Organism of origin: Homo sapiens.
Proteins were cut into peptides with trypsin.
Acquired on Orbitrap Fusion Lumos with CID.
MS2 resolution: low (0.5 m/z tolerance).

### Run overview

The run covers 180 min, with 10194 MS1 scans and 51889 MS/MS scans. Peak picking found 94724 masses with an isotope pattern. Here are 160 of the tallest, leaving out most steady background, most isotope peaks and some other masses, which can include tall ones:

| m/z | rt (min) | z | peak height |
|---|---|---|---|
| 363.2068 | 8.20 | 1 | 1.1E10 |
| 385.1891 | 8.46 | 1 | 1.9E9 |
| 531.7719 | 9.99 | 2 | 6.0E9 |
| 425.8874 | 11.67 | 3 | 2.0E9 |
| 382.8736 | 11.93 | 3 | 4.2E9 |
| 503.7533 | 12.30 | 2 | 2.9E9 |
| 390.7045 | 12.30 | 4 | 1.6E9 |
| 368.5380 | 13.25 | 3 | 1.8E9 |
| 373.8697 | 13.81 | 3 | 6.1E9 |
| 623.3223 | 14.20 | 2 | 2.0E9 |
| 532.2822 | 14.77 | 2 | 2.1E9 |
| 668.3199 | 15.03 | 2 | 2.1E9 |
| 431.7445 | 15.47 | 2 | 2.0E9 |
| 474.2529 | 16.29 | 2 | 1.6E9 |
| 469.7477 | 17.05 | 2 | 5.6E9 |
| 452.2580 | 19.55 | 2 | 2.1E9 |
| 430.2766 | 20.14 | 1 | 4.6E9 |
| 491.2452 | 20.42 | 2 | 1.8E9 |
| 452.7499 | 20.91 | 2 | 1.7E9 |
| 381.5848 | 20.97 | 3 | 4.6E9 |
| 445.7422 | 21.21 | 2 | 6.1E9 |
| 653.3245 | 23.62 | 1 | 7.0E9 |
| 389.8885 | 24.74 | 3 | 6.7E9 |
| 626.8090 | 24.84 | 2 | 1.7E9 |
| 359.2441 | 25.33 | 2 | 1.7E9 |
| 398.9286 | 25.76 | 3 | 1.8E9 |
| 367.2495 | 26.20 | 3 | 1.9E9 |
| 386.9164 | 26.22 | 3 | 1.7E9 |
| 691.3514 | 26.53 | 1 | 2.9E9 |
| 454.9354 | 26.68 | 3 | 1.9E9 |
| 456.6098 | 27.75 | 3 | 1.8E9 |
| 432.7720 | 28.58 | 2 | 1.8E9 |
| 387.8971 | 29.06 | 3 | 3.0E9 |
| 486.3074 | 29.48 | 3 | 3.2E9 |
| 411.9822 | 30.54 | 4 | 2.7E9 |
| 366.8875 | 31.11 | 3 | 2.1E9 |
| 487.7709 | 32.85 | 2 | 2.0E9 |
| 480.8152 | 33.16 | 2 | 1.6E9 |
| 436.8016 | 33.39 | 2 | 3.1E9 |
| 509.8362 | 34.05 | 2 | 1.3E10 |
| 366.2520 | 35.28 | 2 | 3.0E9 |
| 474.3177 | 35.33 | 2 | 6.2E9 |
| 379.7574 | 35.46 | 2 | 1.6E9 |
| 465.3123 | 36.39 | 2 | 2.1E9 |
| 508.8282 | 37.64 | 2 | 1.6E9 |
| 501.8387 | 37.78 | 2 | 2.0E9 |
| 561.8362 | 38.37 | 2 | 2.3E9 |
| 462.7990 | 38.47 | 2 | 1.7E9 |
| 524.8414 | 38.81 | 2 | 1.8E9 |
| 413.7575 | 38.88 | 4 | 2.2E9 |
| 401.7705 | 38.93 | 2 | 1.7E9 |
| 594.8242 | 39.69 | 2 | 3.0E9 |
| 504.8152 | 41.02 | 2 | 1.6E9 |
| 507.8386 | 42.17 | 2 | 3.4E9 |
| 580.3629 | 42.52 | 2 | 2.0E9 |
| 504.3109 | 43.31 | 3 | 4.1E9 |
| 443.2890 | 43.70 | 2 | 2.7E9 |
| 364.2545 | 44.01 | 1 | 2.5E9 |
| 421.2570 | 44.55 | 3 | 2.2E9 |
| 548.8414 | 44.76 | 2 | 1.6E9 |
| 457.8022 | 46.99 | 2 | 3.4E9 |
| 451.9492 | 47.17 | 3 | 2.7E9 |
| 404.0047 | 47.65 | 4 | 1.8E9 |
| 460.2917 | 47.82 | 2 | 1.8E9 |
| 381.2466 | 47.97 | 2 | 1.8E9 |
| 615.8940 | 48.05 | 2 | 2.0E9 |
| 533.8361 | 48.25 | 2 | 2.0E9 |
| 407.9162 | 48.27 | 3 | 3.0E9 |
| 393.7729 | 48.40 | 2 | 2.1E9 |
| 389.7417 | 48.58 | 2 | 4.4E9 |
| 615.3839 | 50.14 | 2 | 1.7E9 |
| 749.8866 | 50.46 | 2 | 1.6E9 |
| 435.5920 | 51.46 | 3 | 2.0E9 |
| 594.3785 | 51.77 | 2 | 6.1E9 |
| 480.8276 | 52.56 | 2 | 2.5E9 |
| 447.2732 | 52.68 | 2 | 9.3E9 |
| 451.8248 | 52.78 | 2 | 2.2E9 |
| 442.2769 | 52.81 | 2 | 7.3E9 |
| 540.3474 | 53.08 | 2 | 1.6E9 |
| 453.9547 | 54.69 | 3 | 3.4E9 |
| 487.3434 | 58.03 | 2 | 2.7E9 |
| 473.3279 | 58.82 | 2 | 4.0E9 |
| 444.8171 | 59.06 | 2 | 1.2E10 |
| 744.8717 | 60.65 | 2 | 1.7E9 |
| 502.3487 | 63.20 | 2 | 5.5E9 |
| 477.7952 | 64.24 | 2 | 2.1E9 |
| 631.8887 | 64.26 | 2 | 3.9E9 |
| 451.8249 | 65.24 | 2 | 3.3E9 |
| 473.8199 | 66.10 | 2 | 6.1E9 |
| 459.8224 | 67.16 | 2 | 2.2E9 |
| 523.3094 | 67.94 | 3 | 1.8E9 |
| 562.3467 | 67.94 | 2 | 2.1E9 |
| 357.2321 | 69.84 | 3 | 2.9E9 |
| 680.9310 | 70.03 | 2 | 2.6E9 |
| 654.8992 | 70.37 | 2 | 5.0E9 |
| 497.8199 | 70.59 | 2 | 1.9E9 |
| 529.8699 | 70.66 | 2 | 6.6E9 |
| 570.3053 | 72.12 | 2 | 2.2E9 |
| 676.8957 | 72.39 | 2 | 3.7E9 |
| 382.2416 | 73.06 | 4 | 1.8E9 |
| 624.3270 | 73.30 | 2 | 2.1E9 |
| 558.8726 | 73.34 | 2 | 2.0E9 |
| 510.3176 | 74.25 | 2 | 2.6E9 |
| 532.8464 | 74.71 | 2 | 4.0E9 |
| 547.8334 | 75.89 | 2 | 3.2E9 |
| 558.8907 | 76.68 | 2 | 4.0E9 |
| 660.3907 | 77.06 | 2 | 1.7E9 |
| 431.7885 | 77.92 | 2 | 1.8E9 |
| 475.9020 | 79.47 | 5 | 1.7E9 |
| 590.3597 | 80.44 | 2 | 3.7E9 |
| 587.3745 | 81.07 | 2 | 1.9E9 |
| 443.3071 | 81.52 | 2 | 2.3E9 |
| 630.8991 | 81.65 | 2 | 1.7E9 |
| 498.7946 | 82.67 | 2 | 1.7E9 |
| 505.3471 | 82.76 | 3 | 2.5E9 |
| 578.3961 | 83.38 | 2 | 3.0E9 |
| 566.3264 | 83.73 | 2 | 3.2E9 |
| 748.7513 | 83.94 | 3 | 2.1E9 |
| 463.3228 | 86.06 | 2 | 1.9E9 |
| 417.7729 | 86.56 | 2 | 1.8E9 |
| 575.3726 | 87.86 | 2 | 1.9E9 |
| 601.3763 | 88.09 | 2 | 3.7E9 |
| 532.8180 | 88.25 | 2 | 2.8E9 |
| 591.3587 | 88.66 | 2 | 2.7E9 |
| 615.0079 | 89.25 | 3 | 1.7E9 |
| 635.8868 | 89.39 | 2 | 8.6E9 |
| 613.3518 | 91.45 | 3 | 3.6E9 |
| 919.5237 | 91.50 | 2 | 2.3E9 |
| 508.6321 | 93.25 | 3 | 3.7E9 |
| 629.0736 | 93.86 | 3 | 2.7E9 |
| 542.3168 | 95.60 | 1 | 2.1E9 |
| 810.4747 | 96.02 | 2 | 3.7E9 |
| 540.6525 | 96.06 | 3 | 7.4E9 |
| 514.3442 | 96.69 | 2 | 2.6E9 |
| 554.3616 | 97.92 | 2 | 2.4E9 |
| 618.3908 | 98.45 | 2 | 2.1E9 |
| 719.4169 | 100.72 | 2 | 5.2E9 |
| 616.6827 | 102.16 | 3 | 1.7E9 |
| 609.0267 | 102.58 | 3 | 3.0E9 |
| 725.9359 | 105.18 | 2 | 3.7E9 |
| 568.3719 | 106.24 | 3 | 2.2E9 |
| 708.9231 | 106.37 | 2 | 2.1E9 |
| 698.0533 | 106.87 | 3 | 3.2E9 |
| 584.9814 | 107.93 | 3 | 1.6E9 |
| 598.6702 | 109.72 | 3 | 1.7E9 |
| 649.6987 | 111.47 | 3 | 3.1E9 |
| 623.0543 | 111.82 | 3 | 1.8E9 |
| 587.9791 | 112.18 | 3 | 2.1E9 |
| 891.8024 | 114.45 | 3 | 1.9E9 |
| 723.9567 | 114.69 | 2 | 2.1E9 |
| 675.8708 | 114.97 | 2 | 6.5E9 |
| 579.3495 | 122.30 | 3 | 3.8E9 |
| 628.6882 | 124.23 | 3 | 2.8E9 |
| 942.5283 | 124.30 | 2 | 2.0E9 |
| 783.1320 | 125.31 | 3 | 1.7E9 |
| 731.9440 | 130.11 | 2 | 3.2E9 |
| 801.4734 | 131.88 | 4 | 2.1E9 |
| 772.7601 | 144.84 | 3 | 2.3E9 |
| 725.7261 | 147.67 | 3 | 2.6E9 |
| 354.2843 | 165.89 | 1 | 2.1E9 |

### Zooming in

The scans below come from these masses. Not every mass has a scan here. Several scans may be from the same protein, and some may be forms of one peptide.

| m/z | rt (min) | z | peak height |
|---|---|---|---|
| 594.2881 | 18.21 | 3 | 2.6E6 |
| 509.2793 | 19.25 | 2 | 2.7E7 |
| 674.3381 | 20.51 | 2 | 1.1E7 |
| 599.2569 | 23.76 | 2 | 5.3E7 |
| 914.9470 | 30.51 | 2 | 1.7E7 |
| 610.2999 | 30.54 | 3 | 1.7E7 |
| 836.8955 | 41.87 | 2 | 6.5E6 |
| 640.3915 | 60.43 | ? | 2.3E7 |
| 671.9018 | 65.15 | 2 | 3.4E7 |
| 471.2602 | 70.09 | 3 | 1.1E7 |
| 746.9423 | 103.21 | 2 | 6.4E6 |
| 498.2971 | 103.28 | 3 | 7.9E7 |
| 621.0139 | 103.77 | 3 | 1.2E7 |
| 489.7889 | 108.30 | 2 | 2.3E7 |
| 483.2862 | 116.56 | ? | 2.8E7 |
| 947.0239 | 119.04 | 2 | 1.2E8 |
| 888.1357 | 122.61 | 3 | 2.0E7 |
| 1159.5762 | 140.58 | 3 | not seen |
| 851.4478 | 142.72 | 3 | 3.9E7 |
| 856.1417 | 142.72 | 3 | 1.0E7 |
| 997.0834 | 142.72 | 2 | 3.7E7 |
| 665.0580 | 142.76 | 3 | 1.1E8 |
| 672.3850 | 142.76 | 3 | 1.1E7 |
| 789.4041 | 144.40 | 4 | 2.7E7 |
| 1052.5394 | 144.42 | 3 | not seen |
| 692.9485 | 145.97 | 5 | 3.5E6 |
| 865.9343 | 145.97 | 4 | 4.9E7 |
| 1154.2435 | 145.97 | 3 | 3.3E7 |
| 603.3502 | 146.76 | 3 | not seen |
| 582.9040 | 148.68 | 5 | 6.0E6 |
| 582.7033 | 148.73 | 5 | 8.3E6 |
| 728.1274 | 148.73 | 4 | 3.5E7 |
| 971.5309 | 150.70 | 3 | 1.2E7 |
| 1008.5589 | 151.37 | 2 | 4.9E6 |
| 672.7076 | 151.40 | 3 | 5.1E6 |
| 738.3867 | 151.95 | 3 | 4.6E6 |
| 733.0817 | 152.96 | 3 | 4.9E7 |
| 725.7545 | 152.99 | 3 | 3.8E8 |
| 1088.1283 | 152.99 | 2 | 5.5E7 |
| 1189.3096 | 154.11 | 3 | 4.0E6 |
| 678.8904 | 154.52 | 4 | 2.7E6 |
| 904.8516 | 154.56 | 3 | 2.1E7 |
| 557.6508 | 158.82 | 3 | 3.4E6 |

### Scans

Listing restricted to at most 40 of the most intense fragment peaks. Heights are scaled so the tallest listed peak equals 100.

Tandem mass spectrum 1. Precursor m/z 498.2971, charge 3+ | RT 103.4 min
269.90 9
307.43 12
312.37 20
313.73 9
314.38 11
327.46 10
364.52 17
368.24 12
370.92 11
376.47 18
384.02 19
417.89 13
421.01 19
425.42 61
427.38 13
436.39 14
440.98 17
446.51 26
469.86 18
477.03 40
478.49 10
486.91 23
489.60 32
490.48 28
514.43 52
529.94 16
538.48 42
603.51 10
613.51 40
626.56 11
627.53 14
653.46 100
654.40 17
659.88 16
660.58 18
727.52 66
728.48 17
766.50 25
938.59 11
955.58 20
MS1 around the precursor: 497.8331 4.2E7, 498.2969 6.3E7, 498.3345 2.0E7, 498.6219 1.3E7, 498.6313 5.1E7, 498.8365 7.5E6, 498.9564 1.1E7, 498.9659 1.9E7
Best match: [TMT6plex]-LGNVNIDIIHR
Confidence: very high
From: Small subunit processome component 20 homolog (UTP20, O75691)
Peak assignments: 312.37 y2 | 425.42 y3 | 538.48 y4 | 269.90 y4++ | 653.46 y5 | 766.50 y6 | 384.02 y6++ | 440.98 y7++ | 514.43 b3 | 613.51 b4 | 727.52 b5 | 364.52 b5++ | 421.01 b6++ | 955.58 b7 | 478.49 b7++ | 659.88 b10++ | 327.46 y5++ or y8+++ | 654.40 y5 M+1 | 728.48 b5 M+1

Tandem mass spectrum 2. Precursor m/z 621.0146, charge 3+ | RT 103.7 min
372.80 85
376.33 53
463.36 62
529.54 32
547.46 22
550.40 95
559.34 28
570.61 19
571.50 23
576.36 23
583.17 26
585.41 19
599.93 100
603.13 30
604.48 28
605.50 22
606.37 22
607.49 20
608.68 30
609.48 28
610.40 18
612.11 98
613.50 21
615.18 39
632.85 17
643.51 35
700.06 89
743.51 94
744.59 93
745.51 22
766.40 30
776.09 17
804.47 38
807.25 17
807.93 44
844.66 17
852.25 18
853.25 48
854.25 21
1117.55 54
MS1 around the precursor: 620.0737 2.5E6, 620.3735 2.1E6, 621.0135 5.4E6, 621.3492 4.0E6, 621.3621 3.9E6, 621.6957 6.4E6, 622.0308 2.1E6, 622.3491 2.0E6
Best match: [TMT6plex]-AVFPC[Carbamidomethyl]PSEPALSK[TMT6plex]
Confidence: very high
From: DNA-directed RNA polymerase III subunit RPC1 (POLR3A, O14802)
Peak assignments: 376.33 y1 | 463.36 y2 | 576.36 y3 | 372.80 y5++ | 529.54 y8++ | 547.46 b3 | 804.47 b5 | 1117.55 b8 | 643.51 b10++ | 700.06 b11++ | 743.51 b12++ | 550.40 b8-H2O++ | 559.34 b8++ or y3-NH3 | 615.18 prec-H2O+++

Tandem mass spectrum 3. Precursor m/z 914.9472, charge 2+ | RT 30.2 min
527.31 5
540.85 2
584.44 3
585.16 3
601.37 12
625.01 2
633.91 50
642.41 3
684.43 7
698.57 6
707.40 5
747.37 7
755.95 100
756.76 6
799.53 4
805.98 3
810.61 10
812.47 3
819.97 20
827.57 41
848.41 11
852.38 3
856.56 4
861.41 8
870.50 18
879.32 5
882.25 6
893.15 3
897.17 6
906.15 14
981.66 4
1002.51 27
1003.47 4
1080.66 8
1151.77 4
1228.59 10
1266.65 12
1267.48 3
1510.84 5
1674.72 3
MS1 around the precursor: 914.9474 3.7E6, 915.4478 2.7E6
Best match: [TMT6plex]-RSQPEPGVADEDQTA
Confidence: very high
From: Ribonuclease P protein subunit p25 (RPP25, Q9BUL9)
Peak assignments: 848.41 y8 | 1002.51 y10 | 1228.59 y12 | 601.37 b3 | 827.57 b5 | 981.66 b7 | 1080.66 b8 | 540.85 b8++ | 1151.77 b9 | 1266.65 b10 | 633.91 b10++ | 1510.84 b12 | 755.95 b12++ | 819.97 b13++ | 870.50 b14++ | 584.44 b3-NH3 | 810.61 b5-NH3 | 799.53 a5 | 906.15 prec-H2O++ | 1003.47 y10 M+1 | 1267.48 b10 M+1

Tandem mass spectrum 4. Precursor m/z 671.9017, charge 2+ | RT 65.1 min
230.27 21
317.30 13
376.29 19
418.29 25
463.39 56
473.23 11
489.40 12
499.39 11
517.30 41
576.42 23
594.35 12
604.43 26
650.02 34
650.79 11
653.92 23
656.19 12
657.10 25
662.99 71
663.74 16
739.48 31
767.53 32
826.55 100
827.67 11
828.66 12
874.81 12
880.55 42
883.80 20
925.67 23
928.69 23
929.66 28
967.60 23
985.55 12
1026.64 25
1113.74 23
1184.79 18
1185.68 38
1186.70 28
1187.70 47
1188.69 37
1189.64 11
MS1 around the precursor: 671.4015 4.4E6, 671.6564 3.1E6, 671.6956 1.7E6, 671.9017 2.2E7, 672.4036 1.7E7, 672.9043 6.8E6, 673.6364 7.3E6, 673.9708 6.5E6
Best match: [TMT6plex]-STVSYISK[TMT6plex]
Confidence: very high
From: Small subunit processome component 20 homolog (UTP20, O75691)
Peak assignments: 376.29 y1 | 463.39 y2 | 576.42 y3 | 739.48 y4 | 826.55 y5 | 925.67 y6 | 1026.64 y7 | 317.30 b1 | 418.29 b2 | 517.30 b3 | 604.43 b4 | 767.53 b5 | 880.55 b6 | 967.60 b7 | 499.39 b3-H2O | 489.40 a3 | 662.99 prec-H2O++ | 827.67 y5 M+1

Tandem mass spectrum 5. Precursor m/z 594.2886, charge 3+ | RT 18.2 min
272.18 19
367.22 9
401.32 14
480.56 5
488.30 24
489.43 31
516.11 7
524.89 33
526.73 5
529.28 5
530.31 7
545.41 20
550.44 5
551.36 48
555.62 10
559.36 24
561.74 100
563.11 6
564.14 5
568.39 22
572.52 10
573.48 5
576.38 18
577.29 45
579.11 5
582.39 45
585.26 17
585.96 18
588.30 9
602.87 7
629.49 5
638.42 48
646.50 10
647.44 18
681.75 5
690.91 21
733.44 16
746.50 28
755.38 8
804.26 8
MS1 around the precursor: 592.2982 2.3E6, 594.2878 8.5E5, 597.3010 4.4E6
Best match: [TMT6plex]-QSTSSQEASSASEPR
Confidence: high
From: Protein cordon-bleu (COBL, O75128)
Peak assignments: 272.18 y2 | 401.32 y3 | 488.30 y4 | 559.36 y5 | 646.50 y6 | 733.44 y7 | 367.22 y7++ | 489.43 b7++ | 524.89 b8++ | 568.39 b9++ | 647.44 b11++ | 690.91 b12++ | 755.38 b13++ | 804.26 b14++ | 529.28 b3-NH3 | 602.87 b10-H2O++ | 638.42 b11-H2O++ | 746.50 b13-H2O++

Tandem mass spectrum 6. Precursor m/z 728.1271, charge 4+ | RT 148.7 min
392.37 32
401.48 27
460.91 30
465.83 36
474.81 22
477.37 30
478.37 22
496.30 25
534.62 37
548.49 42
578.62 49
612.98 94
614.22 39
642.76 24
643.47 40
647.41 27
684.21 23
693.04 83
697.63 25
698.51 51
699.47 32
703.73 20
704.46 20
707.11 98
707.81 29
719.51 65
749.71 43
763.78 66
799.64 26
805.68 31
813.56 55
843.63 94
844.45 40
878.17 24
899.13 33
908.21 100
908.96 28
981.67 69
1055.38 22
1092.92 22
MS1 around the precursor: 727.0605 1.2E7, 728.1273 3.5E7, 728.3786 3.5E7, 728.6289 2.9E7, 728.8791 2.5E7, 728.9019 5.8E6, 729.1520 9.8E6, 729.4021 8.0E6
Best match: [TMT6plex]-EHFGTFFEC[Carbamidomethyl]LQESLLDLHTK[TMT6plex]
Confidence: very high
From: Small subunit processome component 20 homolog (UTP20, O75691)
Peak assignments: 477.37 y2 | 578.62 y8++ | 707.11 y10++ | 763.78 y11++ | 843.63 y12++ | 908.21 y13++ | 981.67 y14++ | 1055.38 y15++ | 805.68 y18+++ | 496.30 b2 | 643.47 b3 | 401.48 b5++ | 474.81 b6++ | 548.49 b7++ | 612.98 b8++ | 693.04 b9++ | 749.71 b10++ | 813.56 b11++ | 878.17 b12++

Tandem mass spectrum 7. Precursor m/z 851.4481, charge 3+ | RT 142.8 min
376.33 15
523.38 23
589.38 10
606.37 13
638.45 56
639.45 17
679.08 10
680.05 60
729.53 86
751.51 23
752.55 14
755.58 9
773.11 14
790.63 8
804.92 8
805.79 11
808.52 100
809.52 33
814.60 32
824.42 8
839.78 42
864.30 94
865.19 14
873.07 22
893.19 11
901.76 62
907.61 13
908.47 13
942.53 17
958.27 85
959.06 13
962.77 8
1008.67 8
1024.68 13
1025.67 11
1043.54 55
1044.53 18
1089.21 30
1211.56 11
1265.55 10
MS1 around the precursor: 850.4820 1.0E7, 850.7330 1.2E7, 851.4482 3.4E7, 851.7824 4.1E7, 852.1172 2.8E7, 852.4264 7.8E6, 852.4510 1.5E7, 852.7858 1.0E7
Best match: [TMT6plex]-YADDTFTPAFVSTVGIDFK[TMT6plex]
Confidence: very high
From: Ras-related protein Rab-3B (RAB3B, P20337)
Peak assignments: 376.33 y1 | 523.38 y2 | 638.45 y3 | 751.51 y4 | 808.52 y5 | 907.61 y6 | 1008.67 y7 | 755.58 y12++ | 942.53 b6 | 1043.54 b7 | 1211.56 b9 | 606.37 b9++ | 680.05 b10++ | 729.53 b11++ | 773.11 b12++ | 873.07 b14++ | 901.76 b15++ | 958.27 b16++ | 1089.21 b18++ | 814.60 b13-H2O++ | 864.30 b14-H2O++ | 639.45 y3 M+1 | 752.55 y4 M+1 | 809.52 y5 M+1 | 1044.53 b7 M+1

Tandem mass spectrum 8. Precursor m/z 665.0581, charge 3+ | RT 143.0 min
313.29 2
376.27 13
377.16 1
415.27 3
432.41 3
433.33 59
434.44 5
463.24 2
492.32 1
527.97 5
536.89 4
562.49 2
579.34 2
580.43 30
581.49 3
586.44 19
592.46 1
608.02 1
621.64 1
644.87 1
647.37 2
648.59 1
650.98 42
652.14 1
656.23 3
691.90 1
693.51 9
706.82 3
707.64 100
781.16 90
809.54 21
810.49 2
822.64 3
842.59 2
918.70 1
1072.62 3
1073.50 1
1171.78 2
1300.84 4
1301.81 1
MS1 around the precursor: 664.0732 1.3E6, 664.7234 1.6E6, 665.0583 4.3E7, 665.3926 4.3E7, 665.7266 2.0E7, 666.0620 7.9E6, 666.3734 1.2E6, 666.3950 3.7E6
Best match: [TMT6plex]-LLAESVTEVEIFGK[TMT6plex]
Confidence: very high
From: Cytoplasmic dynein 1 heavy chain 1 (DYNC1H1, Q14204)
Peak assignments: 376.27 y1 | 433.33 y2 | 580.43 y3 | 693.51 y4 | 822.64 y5 | 842.59 b6 | 1072.62 b8 | 536.89 b8++ | 1171.78 b9 | 586.44 b9++ | 1300.84 b10 | 650.98 b10++ | 707.64 b11++ | 781.16 b12++ | 809.54 b13++ | 415.27 y2-H2O | 562.49 y3-H2O | 463.24 b7-H2O++ | 527.97 b8-H2O++ | 377.16 y1 M+1 | 434.44 y2 M+1 | 581.49 y3 M+1 | 1073.50 b8 M+1 | 1301.81 b10 M+1

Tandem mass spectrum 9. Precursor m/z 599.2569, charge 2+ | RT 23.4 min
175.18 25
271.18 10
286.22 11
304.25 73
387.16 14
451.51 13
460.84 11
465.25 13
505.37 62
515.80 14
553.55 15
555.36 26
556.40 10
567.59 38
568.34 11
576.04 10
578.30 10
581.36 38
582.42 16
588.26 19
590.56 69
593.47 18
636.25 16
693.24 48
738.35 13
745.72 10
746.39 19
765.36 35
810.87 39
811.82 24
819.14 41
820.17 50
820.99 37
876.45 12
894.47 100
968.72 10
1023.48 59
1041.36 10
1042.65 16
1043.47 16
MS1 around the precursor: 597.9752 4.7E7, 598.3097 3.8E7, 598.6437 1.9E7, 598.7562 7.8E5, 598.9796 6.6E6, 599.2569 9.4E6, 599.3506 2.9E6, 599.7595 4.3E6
Best match: [TMT6plex]-C[Carbamidomethyl]DMEEER
Confidence: high
From: Ras-related protein Rab-3B (RAB3B, P20337)
Peak assignments: 175.18 y1 | 304.25 y2 | 693.24 y5 | 505.37 b2 | 636.25 b3 | 765.36 b4 | 894.47 b5 | 1023.48 b6 | 286.22 y2-H2O | 876.45 b5-H2O | 590.56 prec-H2O++

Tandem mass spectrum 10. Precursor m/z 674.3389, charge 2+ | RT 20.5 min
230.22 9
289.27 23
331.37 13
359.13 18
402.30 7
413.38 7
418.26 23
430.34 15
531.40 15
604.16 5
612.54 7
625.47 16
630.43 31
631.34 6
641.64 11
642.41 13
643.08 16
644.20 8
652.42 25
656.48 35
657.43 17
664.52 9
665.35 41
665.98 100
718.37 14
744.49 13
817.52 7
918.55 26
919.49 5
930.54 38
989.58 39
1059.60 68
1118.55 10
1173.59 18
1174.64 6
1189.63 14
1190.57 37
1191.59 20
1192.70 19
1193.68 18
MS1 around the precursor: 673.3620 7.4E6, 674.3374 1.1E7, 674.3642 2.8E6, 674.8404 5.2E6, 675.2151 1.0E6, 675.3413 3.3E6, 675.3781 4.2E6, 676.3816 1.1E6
Best match: [TMT6plex]-EATVNGEENR
Confidence: very high
From: F-box-like/WD repeat-containing protein TBL1X (TBL1X, O60907)
Peak assignments: 289.27 y2 | 418.26 y3 | 718.37 y6 | 817.52 y7 | 918.55 y8 | 989.58 y9 | 430.34 b2 | 531.40 b3 | 630.43 b4 | 744.49 b5 | 930.54 b7 | 1059.60 b8 | 1173.59 b9 | 413.38 b2-NH3 | 612.54 b4-H2O | 331.37 a1 | 402.30 a2 | 665.35 prec-H2O++ | 631.34 b4 M+1 | 919.49 y8 M+1 | 1174.64 b9 M+1

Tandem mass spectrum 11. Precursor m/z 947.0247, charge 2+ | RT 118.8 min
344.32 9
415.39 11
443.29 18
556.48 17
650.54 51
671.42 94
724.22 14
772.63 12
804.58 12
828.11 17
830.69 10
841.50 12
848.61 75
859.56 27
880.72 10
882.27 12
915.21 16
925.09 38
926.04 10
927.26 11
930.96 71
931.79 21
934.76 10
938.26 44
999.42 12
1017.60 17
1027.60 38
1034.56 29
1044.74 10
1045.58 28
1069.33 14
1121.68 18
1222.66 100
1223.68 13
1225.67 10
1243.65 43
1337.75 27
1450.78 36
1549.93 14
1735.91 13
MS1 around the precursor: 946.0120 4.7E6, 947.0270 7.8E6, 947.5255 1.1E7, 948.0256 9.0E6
Best match: not identified

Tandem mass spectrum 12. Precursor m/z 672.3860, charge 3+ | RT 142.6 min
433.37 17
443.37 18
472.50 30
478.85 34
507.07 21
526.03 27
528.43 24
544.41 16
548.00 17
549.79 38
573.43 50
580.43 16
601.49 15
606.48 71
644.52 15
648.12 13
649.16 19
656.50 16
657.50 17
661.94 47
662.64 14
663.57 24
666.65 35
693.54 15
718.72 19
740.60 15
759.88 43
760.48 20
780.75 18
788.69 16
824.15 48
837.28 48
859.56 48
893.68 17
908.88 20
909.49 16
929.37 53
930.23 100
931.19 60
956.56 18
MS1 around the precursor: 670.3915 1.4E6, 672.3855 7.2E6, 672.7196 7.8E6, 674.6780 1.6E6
Against scan 8, this peptide measures about 21.98 Da heavier. Recurring here: scan 8's y2, y3 and y4. Moved by the same mass, divided by the ion's charge: that scan's b10++ to 661.94, b11++ to 718.72.
Best match: [TMT6plex]-LLAESVTEVEIFGK[TMT6plex] + a sodium ion in place of a proton (+21.982 Da) (site open)
Confidence: high
From: Cytoplasmic dynein 1 heavy chain 1 (DYNC1H1, Q14204)
Peak assignments: 433.37 y2 | 580.43 y3 | 693.54 y4 | 780.75 y12++ | 837.28 y13++ | 656.50 b4 | 472.50 b7++ | 661.94 b10++ | 718.72 b11++ | 666.65 prec-H2O+++

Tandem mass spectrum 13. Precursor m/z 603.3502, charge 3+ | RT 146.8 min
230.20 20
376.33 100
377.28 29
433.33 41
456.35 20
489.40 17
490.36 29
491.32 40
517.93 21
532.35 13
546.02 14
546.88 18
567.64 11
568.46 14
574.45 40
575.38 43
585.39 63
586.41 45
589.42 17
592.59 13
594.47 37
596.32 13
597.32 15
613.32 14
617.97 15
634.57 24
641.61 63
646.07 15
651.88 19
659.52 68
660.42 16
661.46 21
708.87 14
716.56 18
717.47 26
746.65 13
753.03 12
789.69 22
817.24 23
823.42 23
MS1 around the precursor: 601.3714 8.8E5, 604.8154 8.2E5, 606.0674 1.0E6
Best match: [TMT6plex]-FLGAVAMDLGIDK[TMT6plex]
Confidence: very high
From: Small subunit processome component 20 homolog (UTP20, O75691)
Peak assignments: 376.33 y1 | 491.32 y2 | 661.46 y4 | 596.32 y9++ | 716.56 y12++ | 490.36 b2 | 717.47 b5 | 517.93 b8++ | 574.45 b9++ | 659.52 b11++

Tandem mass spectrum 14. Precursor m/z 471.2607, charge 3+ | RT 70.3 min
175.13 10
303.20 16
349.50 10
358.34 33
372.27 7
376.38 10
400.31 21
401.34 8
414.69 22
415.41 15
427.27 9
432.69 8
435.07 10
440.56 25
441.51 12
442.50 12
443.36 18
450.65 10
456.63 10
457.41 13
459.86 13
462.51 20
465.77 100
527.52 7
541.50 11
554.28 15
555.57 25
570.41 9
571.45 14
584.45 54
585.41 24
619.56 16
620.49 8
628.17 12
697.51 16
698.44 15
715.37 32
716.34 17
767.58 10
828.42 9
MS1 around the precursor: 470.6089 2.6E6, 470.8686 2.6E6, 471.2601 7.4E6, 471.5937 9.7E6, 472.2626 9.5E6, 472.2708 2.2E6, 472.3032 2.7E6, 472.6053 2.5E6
Best match: [TMT6plex]-AVAILC[Carbamidomethyl]N[Deamidated]HQR
Confidence: moderate
Could also be: [TMT6plex]-AVAILC[Carbamidomethyl]NHQ[Deamidated]R (very low)
From: DNA topoisomerase 1 (TOP1, P11387)
Peak assignments (best match): 175.13 y1 | 303.20 y2 | 715.37 y5 | 358.34 y5++ | 828.42 y6 | 414.69 y6++ | 400.31 b2 | 584.45 b4 | 697.51 b5 | 349.50 b5++ | 555.57 b8++ | 619.56 b9++ | 372.27 a2 | 443.36 a3 | 585.41 b4 M+1 | 716.34 y5 M+1

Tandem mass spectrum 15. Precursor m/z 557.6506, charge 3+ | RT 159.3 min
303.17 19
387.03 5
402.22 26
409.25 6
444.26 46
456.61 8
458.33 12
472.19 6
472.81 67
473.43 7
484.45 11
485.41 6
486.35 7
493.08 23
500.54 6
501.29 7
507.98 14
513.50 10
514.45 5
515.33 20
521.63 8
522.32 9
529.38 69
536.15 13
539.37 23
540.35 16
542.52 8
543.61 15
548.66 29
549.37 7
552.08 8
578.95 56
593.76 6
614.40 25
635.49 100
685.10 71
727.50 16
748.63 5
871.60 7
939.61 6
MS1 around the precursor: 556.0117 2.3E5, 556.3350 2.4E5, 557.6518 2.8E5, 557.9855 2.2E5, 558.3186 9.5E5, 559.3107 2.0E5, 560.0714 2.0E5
Best match: [Acetyl]-M[Oxidation]LVLVLGDLHIPHR
Confidence: very high
From: Vacuolar protein sorting-associated protein 29 (VPS29, Q9UBQ0)
Peak assignments: 409.25 y3 | 522.32 y4 | 444.26 y7++ | 472.81 y8++ | 529.38 y9++ | 578.95 y10++ | 635.49 y11++ | 685.10 y12++ | 303.17 b2 | 402.22 b3 | 515.33 b4 | 614.40 b5 | 727.50 b6

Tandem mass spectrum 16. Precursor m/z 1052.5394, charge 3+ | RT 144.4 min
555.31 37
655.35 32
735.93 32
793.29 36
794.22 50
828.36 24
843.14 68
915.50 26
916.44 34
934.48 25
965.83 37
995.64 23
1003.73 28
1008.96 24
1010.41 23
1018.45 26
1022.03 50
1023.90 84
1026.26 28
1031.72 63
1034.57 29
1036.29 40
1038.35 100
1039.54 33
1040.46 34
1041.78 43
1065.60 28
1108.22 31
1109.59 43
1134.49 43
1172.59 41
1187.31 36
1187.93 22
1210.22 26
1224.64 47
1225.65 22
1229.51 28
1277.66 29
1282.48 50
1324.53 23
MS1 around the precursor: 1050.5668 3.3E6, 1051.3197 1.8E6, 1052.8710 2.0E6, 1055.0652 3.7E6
Best match: [TMT6plex]-QIHEGASLPFFEVFVDAPLHVC[Carbamidomethyl]EQR picked at isotope +1
Confidence: high
From: Bifunctional 3'-phosphoadenosine 5'-phosphosulfate synthase 1 (PAPSS1, O43252)
Peak assignments: 828.36 y6 | 1038.35 y8 | 1109.59 y9 | 555.31 y9++ | 1224.64 y10 | 735.93 y12++ | 794.22 b5 | 1065.60 b8 | 655.35 b10++ | 793.29 b12++ | 843.14 b13++ | 916.44 b14++ | 965.83 b15++ | 1023.90 b16++ | 1282.48 b21++ | 934.48 b7-H2O | 1039.54 y8 M+1 | 1225.65 y10 M+1

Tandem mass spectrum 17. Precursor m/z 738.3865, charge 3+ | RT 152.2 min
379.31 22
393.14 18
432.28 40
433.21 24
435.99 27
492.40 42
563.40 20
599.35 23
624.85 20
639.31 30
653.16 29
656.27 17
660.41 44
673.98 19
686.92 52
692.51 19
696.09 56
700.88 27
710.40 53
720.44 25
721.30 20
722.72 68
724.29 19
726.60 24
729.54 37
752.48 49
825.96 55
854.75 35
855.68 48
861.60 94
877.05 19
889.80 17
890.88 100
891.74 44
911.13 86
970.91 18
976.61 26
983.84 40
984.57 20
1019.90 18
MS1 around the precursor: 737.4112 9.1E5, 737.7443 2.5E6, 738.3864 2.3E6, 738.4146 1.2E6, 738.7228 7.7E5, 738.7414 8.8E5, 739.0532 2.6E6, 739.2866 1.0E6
Best match: [TMT6plex]-AGIETTVMTDAAIFAVMSR
Confidence: low
From: Translation initiation factor eIF2B subunit beta (EIF2B2, P49770), if the peptide is right
Peak assignments: 393.14 y3 | 492.40 y4 | 563.40 y5 | 710.40 y6 | 624.85 b10++ | 660.41 b11++ | 696.09 b12++ | 752.48 b13++ | 825.96 b14++ | 861.60 b15++ | 911.13 b16++ | 976.61 b17++ | 1019.90 b18++ | 686.92 b12-H2O++

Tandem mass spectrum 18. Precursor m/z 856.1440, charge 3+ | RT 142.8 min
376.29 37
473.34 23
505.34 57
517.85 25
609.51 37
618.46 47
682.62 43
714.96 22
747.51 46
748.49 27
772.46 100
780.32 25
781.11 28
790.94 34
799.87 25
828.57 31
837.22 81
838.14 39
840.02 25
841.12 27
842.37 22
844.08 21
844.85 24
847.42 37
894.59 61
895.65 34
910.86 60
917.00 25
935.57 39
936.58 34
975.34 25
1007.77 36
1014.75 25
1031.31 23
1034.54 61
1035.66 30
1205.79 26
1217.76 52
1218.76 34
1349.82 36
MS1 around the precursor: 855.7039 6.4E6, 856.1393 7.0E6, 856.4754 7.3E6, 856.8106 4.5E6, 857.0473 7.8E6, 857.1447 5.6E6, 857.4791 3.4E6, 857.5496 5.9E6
Best match: [TMT6plex]-GDAVTVYVSGGNPILFELEK[TMT6plex]
Confidence: very high
From: Eukaryotic translation initiation factor 2D (EIF2D, P41214)
Peak assignments: 376.29 y1 | 505.34 y2 | 618.46 y3 | 747.51 y4 | 894.59 y5 | 1007.77 y6 | 1217.76 y8 | 473.34 b3 | 772.46 b6 | 935.57 b7 | 1034.54 b8 | 517.85 b8++ | 1349.82 b12 | 780.32 b14++ | 837.22 b15++ | 910.86 b16++ | 975.34 b17++ | 609.51 b11-H2O++ or y8++ | 748.49 y4 M+1 | 895.65 y5 M+1 | 1035.66 b8 M+1 | 1218.76 y8 M+1

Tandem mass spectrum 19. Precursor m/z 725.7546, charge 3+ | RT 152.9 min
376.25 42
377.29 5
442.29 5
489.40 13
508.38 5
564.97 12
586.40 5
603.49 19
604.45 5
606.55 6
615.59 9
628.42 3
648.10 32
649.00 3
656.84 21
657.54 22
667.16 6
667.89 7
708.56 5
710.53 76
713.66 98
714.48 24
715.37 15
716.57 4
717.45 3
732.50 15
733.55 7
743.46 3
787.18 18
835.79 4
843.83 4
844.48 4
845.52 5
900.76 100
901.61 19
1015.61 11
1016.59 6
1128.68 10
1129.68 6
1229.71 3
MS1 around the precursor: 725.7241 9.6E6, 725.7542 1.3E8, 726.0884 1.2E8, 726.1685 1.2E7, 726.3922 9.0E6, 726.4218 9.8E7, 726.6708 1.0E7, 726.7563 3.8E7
Best match: [TMT6plex]-ILDDDTIITTLENLK[TMT6plex]
Confidence: very high
From: Cytoplasmic dynein 1 heavy chain 1 (DYNC1H1, Q14204)
Peak assignments: 376.25 y1 | 489.40 y2 | 603.49 y3 | 732.50 y4 | 845.52 y5 | 1015.61 b7 | 508.38 b7++ | 1128.68 b8 | 564.97 b8++ | 1229.71 b9 | 615.59 b9++ | 787.18 b12++ | 900.76 b14++ | 586.40 y3-NH3 | 628.42 y9-H2O++ | 606.55 b9-H2O++ | 656.84 b10-H2O++ | 713.66 b11-H2O++ | 377.29 y1 M+1 | 604.45 y3 M+1 | 733.55 y4 M+1 | 1016.59 b7 M+1 | 1129.68 b8 M+1

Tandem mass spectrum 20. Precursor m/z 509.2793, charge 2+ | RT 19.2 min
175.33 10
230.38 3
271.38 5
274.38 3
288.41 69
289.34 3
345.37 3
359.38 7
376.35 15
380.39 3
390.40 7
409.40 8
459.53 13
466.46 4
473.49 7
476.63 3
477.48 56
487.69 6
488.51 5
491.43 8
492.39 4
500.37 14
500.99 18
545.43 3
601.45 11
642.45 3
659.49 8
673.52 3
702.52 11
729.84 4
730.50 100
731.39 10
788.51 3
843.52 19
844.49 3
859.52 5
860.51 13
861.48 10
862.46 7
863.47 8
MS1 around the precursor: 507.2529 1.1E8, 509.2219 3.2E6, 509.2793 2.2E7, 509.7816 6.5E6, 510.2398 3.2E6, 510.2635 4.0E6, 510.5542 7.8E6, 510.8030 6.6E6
Best match: [TMT6plex]-DDVNGIR
Confidence: low
From: Matrix metalloproteinase-9 (MMP9, P14780), if the peptide is right
Peak assignments: 175.33 y1 | 288.41 y2 | 459.53 y4 | 230.38 y4++ | 730.50 b5 | 843.52 b6 | 271.38 y2-NH3 | 702.52 a5 | 500.37 prec-H2O++ | 731.39 b5 M+1 | 844.49 b6 M+1

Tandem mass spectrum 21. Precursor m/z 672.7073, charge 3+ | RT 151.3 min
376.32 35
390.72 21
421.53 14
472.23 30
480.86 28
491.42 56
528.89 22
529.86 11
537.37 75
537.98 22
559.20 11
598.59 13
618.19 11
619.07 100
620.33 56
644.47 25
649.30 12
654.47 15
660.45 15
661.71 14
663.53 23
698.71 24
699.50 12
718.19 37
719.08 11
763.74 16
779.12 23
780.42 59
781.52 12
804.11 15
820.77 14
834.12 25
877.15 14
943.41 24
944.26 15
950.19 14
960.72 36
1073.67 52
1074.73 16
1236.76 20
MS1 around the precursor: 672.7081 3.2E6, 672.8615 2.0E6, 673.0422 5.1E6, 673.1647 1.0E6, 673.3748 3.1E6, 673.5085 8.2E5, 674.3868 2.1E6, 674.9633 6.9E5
Best match: [TMT6plex]-VLYLLELYC[Carbamidomethyl]EDK[TMT6plex]
Confidence: very high
From: Small subunit processome component 20 homolog (UTP20, O75691)
Peak assignments: 376.32 y1 | 491.42 y2 | 620.33 y3 | 780.42 y4 | 390.72 y4++ | 943.41 y5 | 528.89 y6++ | 960.72 b6 | 480.86 b6++ | 1073.67 b7 | 537.37 b7++ | 1236.76 b8 | 619.07 b8++ | 763.74 b10++ | 779.12 y10-H2O++ | 472.23 y5++ or b6-H2O++ | 781.52 y4 M+1 | 944.26 y5 M+1 | 1074.73 b7 M+1

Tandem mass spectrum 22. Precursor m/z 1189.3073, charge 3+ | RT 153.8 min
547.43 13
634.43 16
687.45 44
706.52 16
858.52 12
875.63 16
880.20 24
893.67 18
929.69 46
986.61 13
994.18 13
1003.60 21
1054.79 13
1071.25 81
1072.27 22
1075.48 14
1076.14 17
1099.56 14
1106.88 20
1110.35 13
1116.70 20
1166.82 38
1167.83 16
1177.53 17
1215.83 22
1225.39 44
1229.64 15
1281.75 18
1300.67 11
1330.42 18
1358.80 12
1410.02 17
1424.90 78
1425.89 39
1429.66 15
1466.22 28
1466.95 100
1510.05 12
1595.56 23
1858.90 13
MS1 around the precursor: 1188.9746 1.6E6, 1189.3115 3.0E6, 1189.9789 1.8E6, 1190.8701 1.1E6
Best match: [TMT6plex]-VGETAPPNAYTVTDLVEYSIVIQQLSNGK[TMT6plex] picked at isotope +1
Confidence: moderate
From: Dolichyl-diphosphooligosaccharide--protein glycosyltransferase 48 kDa subunit (DDOST, P39656), if the peptide is right
Peak assignments: 547.43 y3 | 634.43 y4 | 875.63 y6 | 1003.60 y7 | 1116.70 y8 | 1215.83 y9 | 687.45 b5 | 1229.64 b10 | 1429.66 b12 | 880.20 b15++ | 929.69 b16++ | 994.18 b17++ | 1075.48 b18++ | 1225.39 b21++ | 1281.75 b22++ | 1410.02 b24++ | 1510.05 b26++ | 1595.56 b28++ | 858.52 y6-NH3 | 986.61 y7-NH3 | 1110.35 b19-H2O++ | 1166.82 b20-H2O++ | 1466.22 b25++ or y25-H2O++

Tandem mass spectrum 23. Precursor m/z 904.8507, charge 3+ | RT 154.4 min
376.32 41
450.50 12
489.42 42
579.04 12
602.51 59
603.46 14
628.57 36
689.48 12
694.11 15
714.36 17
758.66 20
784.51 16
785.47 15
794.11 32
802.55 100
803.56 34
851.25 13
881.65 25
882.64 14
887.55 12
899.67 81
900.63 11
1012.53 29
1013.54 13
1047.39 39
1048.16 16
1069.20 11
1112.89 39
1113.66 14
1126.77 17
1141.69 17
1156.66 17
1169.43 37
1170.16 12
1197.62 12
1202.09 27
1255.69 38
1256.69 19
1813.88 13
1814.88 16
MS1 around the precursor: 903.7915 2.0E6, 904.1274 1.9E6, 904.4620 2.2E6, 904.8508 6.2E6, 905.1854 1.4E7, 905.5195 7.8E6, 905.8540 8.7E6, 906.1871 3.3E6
Best match: [TMT6plex]-LMQSLPQEVMEANLPSILLK[TMT6plex]
Confidence: very high
From: Small subunit processome component 20 homolog (UTP20, O75691)
Peak assignments: 376.32 y1 | 489.42 y2 | 602.51 y3 | 899.67 y6 | 1126.77 y8 | 1012.53 y16++ | 689.48 b4 | 1156.66 b8 | 579.04 b8++ | 1255.69 b9 | 628.57 b9++ | 694.11 b10++ | 758.66 b11++ | 794.11 b12++ | 851.25 b13++ | 1112.89 b18++ | 1169.43 b19++ | 450.50 y6++ or b6++ | 784.51 b5-H2O or y5-H2O | 802.55 b5 or y5 | 881.65 y6-H2O or b6-H2O | 1047.39 b17-H2O++ or y17-H2O++ | 1813.88 b14 or y14 | 603.46 y3 M+1 | 900.63 y6 M+1 | 1256.69 b9 M+1

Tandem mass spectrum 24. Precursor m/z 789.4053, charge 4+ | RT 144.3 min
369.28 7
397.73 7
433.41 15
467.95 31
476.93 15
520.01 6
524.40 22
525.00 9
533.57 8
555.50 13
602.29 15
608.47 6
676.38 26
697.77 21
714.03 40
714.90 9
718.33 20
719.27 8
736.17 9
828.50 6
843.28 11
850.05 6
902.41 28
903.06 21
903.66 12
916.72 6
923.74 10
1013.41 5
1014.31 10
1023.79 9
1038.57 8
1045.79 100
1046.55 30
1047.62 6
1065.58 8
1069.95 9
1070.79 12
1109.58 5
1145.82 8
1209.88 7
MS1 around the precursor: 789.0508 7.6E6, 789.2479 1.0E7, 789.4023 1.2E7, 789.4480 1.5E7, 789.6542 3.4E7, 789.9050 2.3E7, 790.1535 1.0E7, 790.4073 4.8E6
Best match: [TMT6plex]-QIHEGASLPFFEVFVDAPLHVC[Carbamidomethyl]EQR
Confidence: very high
From: Bifunctional 3'-phosphoadenosine 5'-phosphosulfate synthase 1 (PAPSS1, O43252)
Peak assignments: 828.50 y6 | 1038.57 y8 | 520.01 y8++ | 1109.58 y9 | 555.50 y9++ | 736.17 y12++ | 923.74 y15++ | 1045.79 y17++ | 1145.82 y19++ | 1209.88 y21++ | 608.47 b3 | 369.28 b4++ | 397.73 b5++ | 433.41 b6++ | 476.93 b7++ | 1065.58 b8 | 533.57 b8++ | 843.28 b13++ | 916.72 b14++ | 1023.79 b16++ | 467.95 b7-H2O++

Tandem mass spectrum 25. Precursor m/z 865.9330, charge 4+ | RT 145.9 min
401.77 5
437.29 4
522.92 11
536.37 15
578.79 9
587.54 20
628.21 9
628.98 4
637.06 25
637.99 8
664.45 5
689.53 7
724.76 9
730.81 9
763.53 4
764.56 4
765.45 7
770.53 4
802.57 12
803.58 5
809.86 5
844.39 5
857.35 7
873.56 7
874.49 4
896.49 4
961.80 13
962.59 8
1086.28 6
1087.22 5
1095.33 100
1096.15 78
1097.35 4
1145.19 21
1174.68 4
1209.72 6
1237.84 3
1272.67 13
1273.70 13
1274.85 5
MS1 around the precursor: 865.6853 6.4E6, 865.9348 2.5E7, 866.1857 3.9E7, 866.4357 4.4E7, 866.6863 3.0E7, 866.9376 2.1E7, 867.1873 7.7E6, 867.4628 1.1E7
Best match: [TMT6plex]-MNTLLANGEVPGLFEGDEYATLMTQC[Carbamidomethyl]K[TMT6plex]
Confidence: high
From: Cytoplasmic dynein 1 heavy chain 1 (DYNC1H1, Q14204)
Peak assignments: 536.37 y2 | 664.45 y3 | 765.45 y4 | 896.49 y5 | 961.80 y14++ | 1095.33 y17++ | 1237.84 y20++ | 689.53 b4 | 802.57 b5 | 873.56 b6 | 522.92 b8++ | 587.54 b9++ | 1272.67 b10 | 637.06 b10++ | 770.53 b13++ | 803.58 b5 M+1 | 874.49 b6 M+1 | 1273.70 b10 M+1

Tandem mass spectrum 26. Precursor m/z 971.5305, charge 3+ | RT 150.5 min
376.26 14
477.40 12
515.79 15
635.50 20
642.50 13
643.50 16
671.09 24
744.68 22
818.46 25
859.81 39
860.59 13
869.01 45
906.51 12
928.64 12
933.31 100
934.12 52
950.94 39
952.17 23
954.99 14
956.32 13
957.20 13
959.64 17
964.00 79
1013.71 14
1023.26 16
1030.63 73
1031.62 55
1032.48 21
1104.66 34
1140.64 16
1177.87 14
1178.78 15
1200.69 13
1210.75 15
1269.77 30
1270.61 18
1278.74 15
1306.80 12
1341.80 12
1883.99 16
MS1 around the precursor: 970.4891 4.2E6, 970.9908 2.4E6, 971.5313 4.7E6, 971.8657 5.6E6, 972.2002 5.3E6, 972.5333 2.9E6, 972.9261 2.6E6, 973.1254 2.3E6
Best match: [TMT6plex]-ALDLPSSGEGLAFFTFPNIASATK[TMT6plex]
Confidence: high
From: Heme oxygenase 1 (HMOX1, P09601)
Peak assignments: 376.26 y1 | 477.40 y2 | 635.50 y4 | 1030.63 y8 | 515.79 y8++ | 1177.87 y9 | 1278.74 y10 | 1306.80 y23++ | 642.50 b4 | 1269.77 b11 | 671.09 b12++ | 744.68 b13++ | 1013.71 y8-NH3 | 859.81 b15-H2O++ | 933.31 y7 or b16-H2O++ | 1031.62 y8 M+1 | 1270.61 b11 M+1

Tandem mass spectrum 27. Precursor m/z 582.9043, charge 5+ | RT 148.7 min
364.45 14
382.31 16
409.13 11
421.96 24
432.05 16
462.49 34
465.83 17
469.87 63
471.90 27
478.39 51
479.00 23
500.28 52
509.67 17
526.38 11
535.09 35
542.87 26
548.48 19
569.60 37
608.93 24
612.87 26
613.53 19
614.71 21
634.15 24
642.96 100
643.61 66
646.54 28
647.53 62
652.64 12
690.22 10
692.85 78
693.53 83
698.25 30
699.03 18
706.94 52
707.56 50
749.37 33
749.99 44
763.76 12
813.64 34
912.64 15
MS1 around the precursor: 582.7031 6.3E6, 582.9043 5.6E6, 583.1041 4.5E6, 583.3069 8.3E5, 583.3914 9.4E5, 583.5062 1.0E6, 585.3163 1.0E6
Best match: [TMT6plex]-EHFGTFFEC[Carbamidomethyl]LQESLLDLHTK[TMT6plex] picked at isotope +1
Confidence: very high
From: Small subunit processome component 20 homolog (UTP20, O75691)
Peak assignments: 364.45 y4++ | 421.96 y5++ | 535.09 y7++ | 706.94 y10++ | 471.90 y10+++ | 763.76 y11++ | 548.48 b7++ | 612.87 b8++ | 692.85 b9++ | 749.37 b10++ | 813.64 b11++ | 912.64 b13-H2O++ | 478.39 y6++ or b2-H2O

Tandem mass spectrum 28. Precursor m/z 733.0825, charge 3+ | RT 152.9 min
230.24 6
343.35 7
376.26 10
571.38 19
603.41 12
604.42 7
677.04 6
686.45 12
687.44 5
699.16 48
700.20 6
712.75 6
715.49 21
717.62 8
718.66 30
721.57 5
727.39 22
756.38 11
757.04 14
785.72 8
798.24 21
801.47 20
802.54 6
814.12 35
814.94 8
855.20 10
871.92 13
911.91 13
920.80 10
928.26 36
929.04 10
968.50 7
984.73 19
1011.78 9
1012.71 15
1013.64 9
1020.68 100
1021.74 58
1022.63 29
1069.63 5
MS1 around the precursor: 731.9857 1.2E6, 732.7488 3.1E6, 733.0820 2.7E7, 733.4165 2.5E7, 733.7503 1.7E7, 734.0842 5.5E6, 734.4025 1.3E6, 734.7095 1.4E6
Compared with scan 19, this peptide measures about 21.98 Da heavier. The peaks in common include scan 19's y1 and y3. Shifted by that mass, divided by the ion's charge: that scan's b12++ to 798.24, b14++ to 911.91.
Best match: [TMT6plex]-ILDDDTIITTLENLK[TMT6plex] + a sodium ion in place of a proton (+21.982 Da) (site open)
Confidence: high
From: Cytoplasmic dynein 1 heavy chain 1 (DYNC1H1, Q14204)
Peak assignments: 376.26 y1 | 603.41 y3 | 968.50 y6 | 1069.63 y7 | 699.16 y10++ | 756.38 y11++ | 814.12 y12++ | 871.92 y13++ | 928.26 y14++ | 343.35 b1 | 571.38 b3 | 686.45 b4 | 801.47 b5 | 798.24 b12++ | 855.20 b13++ | 911.91 b14++ | 727.39 prec-H2O+++ | 687.44 b4 M+1 | 802.54 b5 M+1

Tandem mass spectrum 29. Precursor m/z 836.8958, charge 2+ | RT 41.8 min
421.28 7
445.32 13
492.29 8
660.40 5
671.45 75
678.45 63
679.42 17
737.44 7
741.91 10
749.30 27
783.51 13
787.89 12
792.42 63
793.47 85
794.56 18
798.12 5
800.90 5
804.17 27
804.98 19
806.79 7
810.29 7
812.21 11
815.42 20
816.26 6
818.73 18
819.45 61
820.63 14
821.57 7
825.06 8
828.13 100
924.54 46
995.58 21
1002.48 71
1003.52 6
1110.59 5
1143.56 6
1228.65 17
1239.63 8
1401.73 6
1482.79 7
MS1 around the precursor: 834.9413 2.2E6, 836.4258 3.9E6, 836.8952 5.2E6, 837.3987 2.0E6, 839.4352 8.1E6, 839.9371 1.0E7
Against scan 3, this peptide measures about 156.10 Da lighter. Shared peaks include scan 3's y10 and y12. Moved by the same mass: scan 3's b3 to 445.32 (b2 here), b5 to 671.45 (b4 here), b8 to 924.54 (b7 here), b9 to 995.58 (b8 here), b10 to 1110.59 (b9 here).
Best match: [TMT6plex]-SQPEPGVADEDQTA
Confidence: very high
From: Ribonuclease P protein subunit p25 (RPP25, Q9BUL9)
Peak assignments: 678.45 y6 | 749.30 y7 | 1002.48 y10 | 1228.65 y12 | 445.32 b2 | 671.45 b4 | 924.54 b7 | 995.58 b8 | 1110.59 b9 | 1239.63 b10 | 1482.79 b12 | 660.40 y6-H2O | 828.13 prec-H2O++ | 679.42 y6 M+1 | 1003.52 y10 M+1

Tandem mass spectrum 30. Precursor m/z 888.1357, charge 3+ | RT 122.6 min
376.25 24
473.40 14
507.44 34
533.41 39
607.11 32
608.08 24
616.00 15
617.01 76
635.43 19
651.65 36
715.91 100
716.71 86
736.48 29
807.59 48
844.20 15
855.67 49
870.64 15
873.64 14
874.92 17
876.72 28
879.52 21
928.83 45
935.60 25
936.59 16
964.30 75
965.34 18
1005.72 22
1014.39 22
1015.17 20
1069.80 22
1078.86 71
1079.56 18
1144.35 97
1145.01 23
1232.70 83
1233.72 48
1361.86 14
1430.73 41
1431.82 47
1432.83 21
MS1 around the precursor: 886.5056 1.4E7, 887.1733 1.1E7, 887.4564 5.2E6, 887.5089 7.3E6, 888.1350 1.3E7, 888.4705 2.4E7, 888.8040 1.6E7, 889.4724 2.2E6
Best match: [TMT6plex]-MHILEETFAEPSLQATQMK[TMT6plex]
Confidence: very high
From: Myocardin-related transcription factor B (MRTFB, Q9ULH7)
Peak assignments: 376.25 y1 | 507.44 y2 | 635.43 y3 | 736.48 y4 | 807.59 y5 | 935.60 y6 | 1232.70 y9 | 617.01 y9++ | 1361.86 y10 | 616.00 b8++ | 651.65 b9++ | 1430.73 b10 | 715.91 b10++ | 928.83 b14++ | 964.30 b15++ | 1014.39 b16++ | 1078.86 b17++ | 1144.35 b18++ | 855.67 b13-H2O++ | 1005.72 b16-H2O++ | 1069.80 b17-H2O++ | 936.59 y6 M+1 | 1233.72 y9 M+1

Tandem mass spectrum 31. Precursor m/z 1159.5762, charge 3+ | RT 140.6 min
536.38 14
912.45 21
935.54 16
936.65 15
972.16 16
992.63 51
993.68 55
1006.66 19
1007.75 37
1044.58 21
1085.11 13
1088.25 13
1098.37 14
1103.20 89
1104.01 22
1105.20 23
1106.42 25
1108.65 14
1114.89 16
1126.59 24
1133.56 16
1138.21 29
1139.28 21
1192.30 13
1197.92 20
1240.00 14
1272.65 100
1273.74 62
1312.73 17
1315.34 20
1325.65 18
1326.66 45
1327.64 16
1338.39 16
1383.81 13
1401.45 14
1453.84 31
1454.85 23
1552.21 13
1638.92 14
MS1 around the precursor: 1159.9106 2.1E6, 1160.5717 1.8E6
Against scan 25, this peptide measures about 16.00 Da heavier. The peaks in common include that scan's b10 and y2. Shifted by that mass, divided by the ion's charge: scan 25's y5 to 912.45, y17++ to 1103.20.
Best match: [TMT6plex]-MNTLLANGEVPGLFEGDEYATLM[Oxidation]TQC[Carbamidomethyl]K[TMT6plex]
Confidence: high
From: Cytoplasmic dynein 1 heavy chain 1 (DYNC1H1, Q14204)
Peak assignments: 536.38 y2 | 912.45 y5 | 1126.59 y7 | 1103.20 y17++ | 1338.39 y22++ | 1044.58 b8 | 1272.65 b10 | 1108.65 y7-H2O | 1273.74 b10 M+1

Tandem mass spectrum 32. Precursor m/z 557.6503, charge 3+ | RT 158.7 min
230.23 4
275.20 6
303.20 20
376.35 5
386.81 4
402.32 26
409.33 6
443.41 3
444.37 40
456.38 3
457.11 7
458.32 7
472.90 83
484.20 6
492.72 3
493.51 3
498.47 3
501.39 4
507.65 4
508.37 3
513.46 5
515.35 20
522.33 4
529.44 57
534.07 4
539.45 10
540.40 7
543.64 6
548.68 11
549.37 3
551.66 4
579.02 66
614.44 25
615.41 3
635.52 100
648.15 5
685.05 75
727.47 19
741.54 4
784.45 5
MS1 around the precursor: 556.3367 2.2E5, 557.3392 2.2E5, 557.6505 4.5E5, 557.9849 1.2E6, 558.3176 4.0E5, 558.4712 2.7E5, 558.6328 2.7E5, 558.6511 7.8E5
The same precursor as scan 15. The peaks in common include scan 15's y3, y4, y7++, y8++, y9++, y10++, y11++ and y12++.
Best match: [Acetyl]-M[Oxidation]LVLVLGDLHIPHR
Confidence: very high
From: Vacuolar protein sorting-associated protein 29 (VPS29, Q9UBQ0)
Peak assignments: 409.33 y3 | 522.33 y4 | 386.81 y6++ | 444.37 y7++ | 472.90 y8++ | 529.44 y9++ | 579.02 y10++ | 635.52 y11++ | 685.05 y12++ | 741.54 y13++ | 303.20 b2 | 402.32 b3 | 515.35 b4 | 614.44 b5 | 727.47 b6 | 784.45 b7 | 275.20 a2 | 615.41 b5 M+1

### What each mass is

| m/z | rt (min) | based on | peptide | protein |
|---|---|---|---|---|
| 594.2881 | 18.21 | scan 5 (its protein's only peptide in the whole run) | [TMT6plex]-QSTSSQEASSASEPR | COBL (rests on one peptide) |
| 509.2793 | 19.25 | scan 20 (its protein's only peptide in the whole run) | [TMT6plex]-DDVNGIR (uncertain) | MMP9, if the peptide is right (rests on one peptide) |
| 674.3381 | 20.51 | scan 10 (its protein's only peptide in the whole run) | [TMT6plex]-EATVNGEENR | TBL1X (rests on one peptide) |
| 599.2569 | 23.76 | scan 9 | [TMT6plex]-C[Carbamidomethyl]DMEEER | RAB3B |
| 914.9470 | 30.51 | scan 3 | [TMT6plex]-RSQPEPGVADEDQTA | RPP25 |
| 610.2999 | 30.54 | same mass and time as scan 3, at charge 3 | [TMT6plex]-RSQPEPGVADEDQTA | RPP25 |
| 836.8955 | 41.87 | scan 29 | [TMT6plex]-SQPEPGVADEDQTA | RPP25 |
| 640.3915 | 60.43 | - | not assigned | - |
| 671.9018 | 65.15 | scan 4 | [TMT6plex]-STVSYISK[TMT6plex] | UTP20 |
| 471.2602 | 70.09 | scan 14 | [TMT6plex]-AVAILC[Carbamidomethyl]N[Deamidated]HQR (site uncertain) | TOP1 |
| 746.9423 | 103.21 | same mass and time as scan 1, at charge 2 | [TMT6plex]-LGNVNIDIIHR | UTP20 |
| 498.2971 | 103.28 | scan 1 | [TMT6plex]-LGNVNIDIIHR | UTP20 |
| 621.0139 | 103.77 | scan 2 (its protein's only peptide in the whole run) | [TMT6plex]-AVFPC[Carbamidomethyl]PSEPALSK[TMT6plex] | POLR3A (rests on one peptide) |
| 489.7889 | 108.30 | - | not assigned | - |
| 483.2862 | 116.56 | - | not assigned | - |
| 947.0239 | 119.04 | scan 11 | not assigned | - |
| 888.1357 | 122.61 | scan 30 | [TMT6plex]-MHILEETFAEPSLQATQMK[TMT6plex] | MRTFB |
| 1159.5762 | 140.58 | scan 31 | [TMT6plex]-MNTLLANGEVPGLFEGDEYATLM[Oxidation]TQC[Carbamidomethyl]K[TMT6plex] | DYNC1H1 |
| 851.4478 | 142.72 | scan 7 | [TMT6plex]-YADDTFTPAFVSTVGIDFK[TMT6plex] | RAB3B |
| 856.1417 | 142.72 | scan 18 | [TMT6plex]-GDAVTVYVSGGNPILFELEK[TMT6plex] | EIF2D |
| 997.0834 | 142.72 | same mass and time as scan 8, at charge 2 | [TMT6plex]-LLAESVTEVEIFGK[TMT6plex] | DYNC1H1 |
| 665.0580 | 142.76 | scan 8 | [TMT6plex]-LLAESVTEVEIFGK[TMT6plex] | DYNC1H1 |
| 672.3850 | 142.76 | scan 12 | [TMT6plex]-LLAESVTEVEIFGK[TMT6plex], carrying a sodium ion in place of a proton (+21.982 Da) at an undetermined site | DYNC1H1 |
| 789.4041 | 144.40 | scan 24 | [TMT6plex]-QIHEGASLPFFEVFVDAPLHVC[Carbamidomethyl]EQR | PAPSS1 |
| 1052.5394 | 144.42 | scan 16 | [TMT6plex]-QIHEGASLPFFEVFVDAPLHVC[Carbamidomethyl]EQR picked at isotope +1 | PAPSS1 |
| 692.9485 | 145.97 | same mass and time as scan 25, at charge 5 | [TMT6plex]-MNTLLANGEVPGLFEGDEYATLMTQC[Carbamidomethyl]K[TMT6plex] | DYNC1H1 |
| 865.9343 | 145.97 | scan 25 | [TMT6plex]-MNTLLANGEVPGLFEGDEYATLMTQC[Carbamidomethyl]K[TMT6plex] | DYNC1H1 |
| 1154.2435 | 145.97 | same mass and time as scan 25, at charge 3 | [TMT6plex]-MNTLLANGEVPGLFEGDEYATLMTQC[Carbamidomethyl]K[TMT6plex] | DYNC1H1 |
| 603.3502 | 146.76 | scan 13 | [TMT6plex]-FLGAVAMDLGIDK[TMT6plex] | UTP20 |
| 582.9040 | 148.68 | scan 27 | [TMT6plex]-EHFGTFFEC[Carbamidomethyl]LQESLLDLHTK[TMT6plex] picked at isotope +1 | UTP20 |
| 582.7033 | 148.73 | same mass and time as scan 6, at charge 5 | [TMT6plex]-EHFGTFFEC[Carbamidomethyl]LQESLLDLHTK[TMT6plex] | UTP20 |
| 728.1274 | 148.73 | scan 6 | [TMT6plex]-EHFGTFFEC[Carbamidomethyl]LQESLLDLHTK[TMT6plex] | UTP20 |
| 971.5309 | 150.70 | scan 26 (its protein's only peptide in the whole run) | [TMT6plex]-ALDLPSSGEGLAFFTFPNIASATK[TMT6plex] | HMOX1 (rests on one peptide) |
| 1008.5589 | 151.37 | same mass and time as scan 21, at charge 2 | [TMT6plex]-VLYLLELYC[Carbamidomethyl]EDK[TMT6plex] | UTP20 |
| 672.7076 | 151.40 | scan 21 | [TMT6plex]-VLYLLELYC[Carbamidomethyl]EDK[TMT6plex] | UTP20 |
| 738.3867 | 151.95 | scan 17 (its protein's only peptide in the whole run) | [TMT6plex]-AGIETTVMTDAAIFAVMSR (uncertain) | EIF2B2, if the peptide is right (rests on one peptide) |
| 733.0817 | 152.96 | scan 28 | [TMT6plex]-ILDDDTIITTLENLK[TMT6plex] + a sodium ion in place of a proton (+21.982 Da) (site open) | DYNC1H1 |
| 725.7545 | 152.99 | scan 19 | [TMT6plex]-ILDDDTIITTLENLK[TMT6plex] | DYNC1H1 |
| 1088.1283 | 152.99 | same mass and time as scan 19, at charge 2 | [TMT6plex]-ILDDDTIITTLENLK[TMT6plex] | DYNC1H1 |
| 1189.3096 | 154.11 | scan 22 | [TMT6plex]-VGETAPPNAYTVTDLVEYSIVIQQLSNGK[TMT6plex] picked at isotope +1 (uncertain) | DDOST, if the peptide is right |
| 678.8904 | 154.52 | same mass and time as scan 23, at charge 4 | [TMT6plex]-LMQSLPQEVMEANLPSILLK[TMT6plex] | UTP20 |
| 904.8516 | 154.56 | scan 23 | [TMT6plex]-LMQSLPQEVMEANLPSILLK[TMT6plex] | UTP20 |
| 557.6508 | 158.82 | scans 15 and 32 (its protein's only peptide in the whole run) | [Acetyl]-M[Oxidation]LVLVLGDLHIPHR | VPS29 (rests on one peptide) |

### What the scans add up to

- Scans 1, 4, 6, 13, 21, 23 and 27: 6 peptides of Small subunit processome component 20 homolog (UTP20, O75691). These scans cover residues 23-33, 279-306, 1830-1849, 2563-2574 and 2650-2662 of its 2785 residues.
- Scans 3 and 29: 2 peptides of Ribonuclease P protein subunit p25 (RPP25, Q9BUL9). These scans cover residues 185-199 of its 199 residues.
- Scans 7 and 9: 2 peptides of Ras-related protein Rab-3B (RAB3B, P20337). These scans cover residues 42-60 and 137-143 of its 219 residues.
- Scans 8, 12, 19, 25, 28 and 31: 3 peptides of Cytoplasmic dynein 1 heavy chain 1 (DYNC1H1, Q14204). These scans cover residues 1716-1729, 3008-3034 and 3760-3774 of its 4646 residues.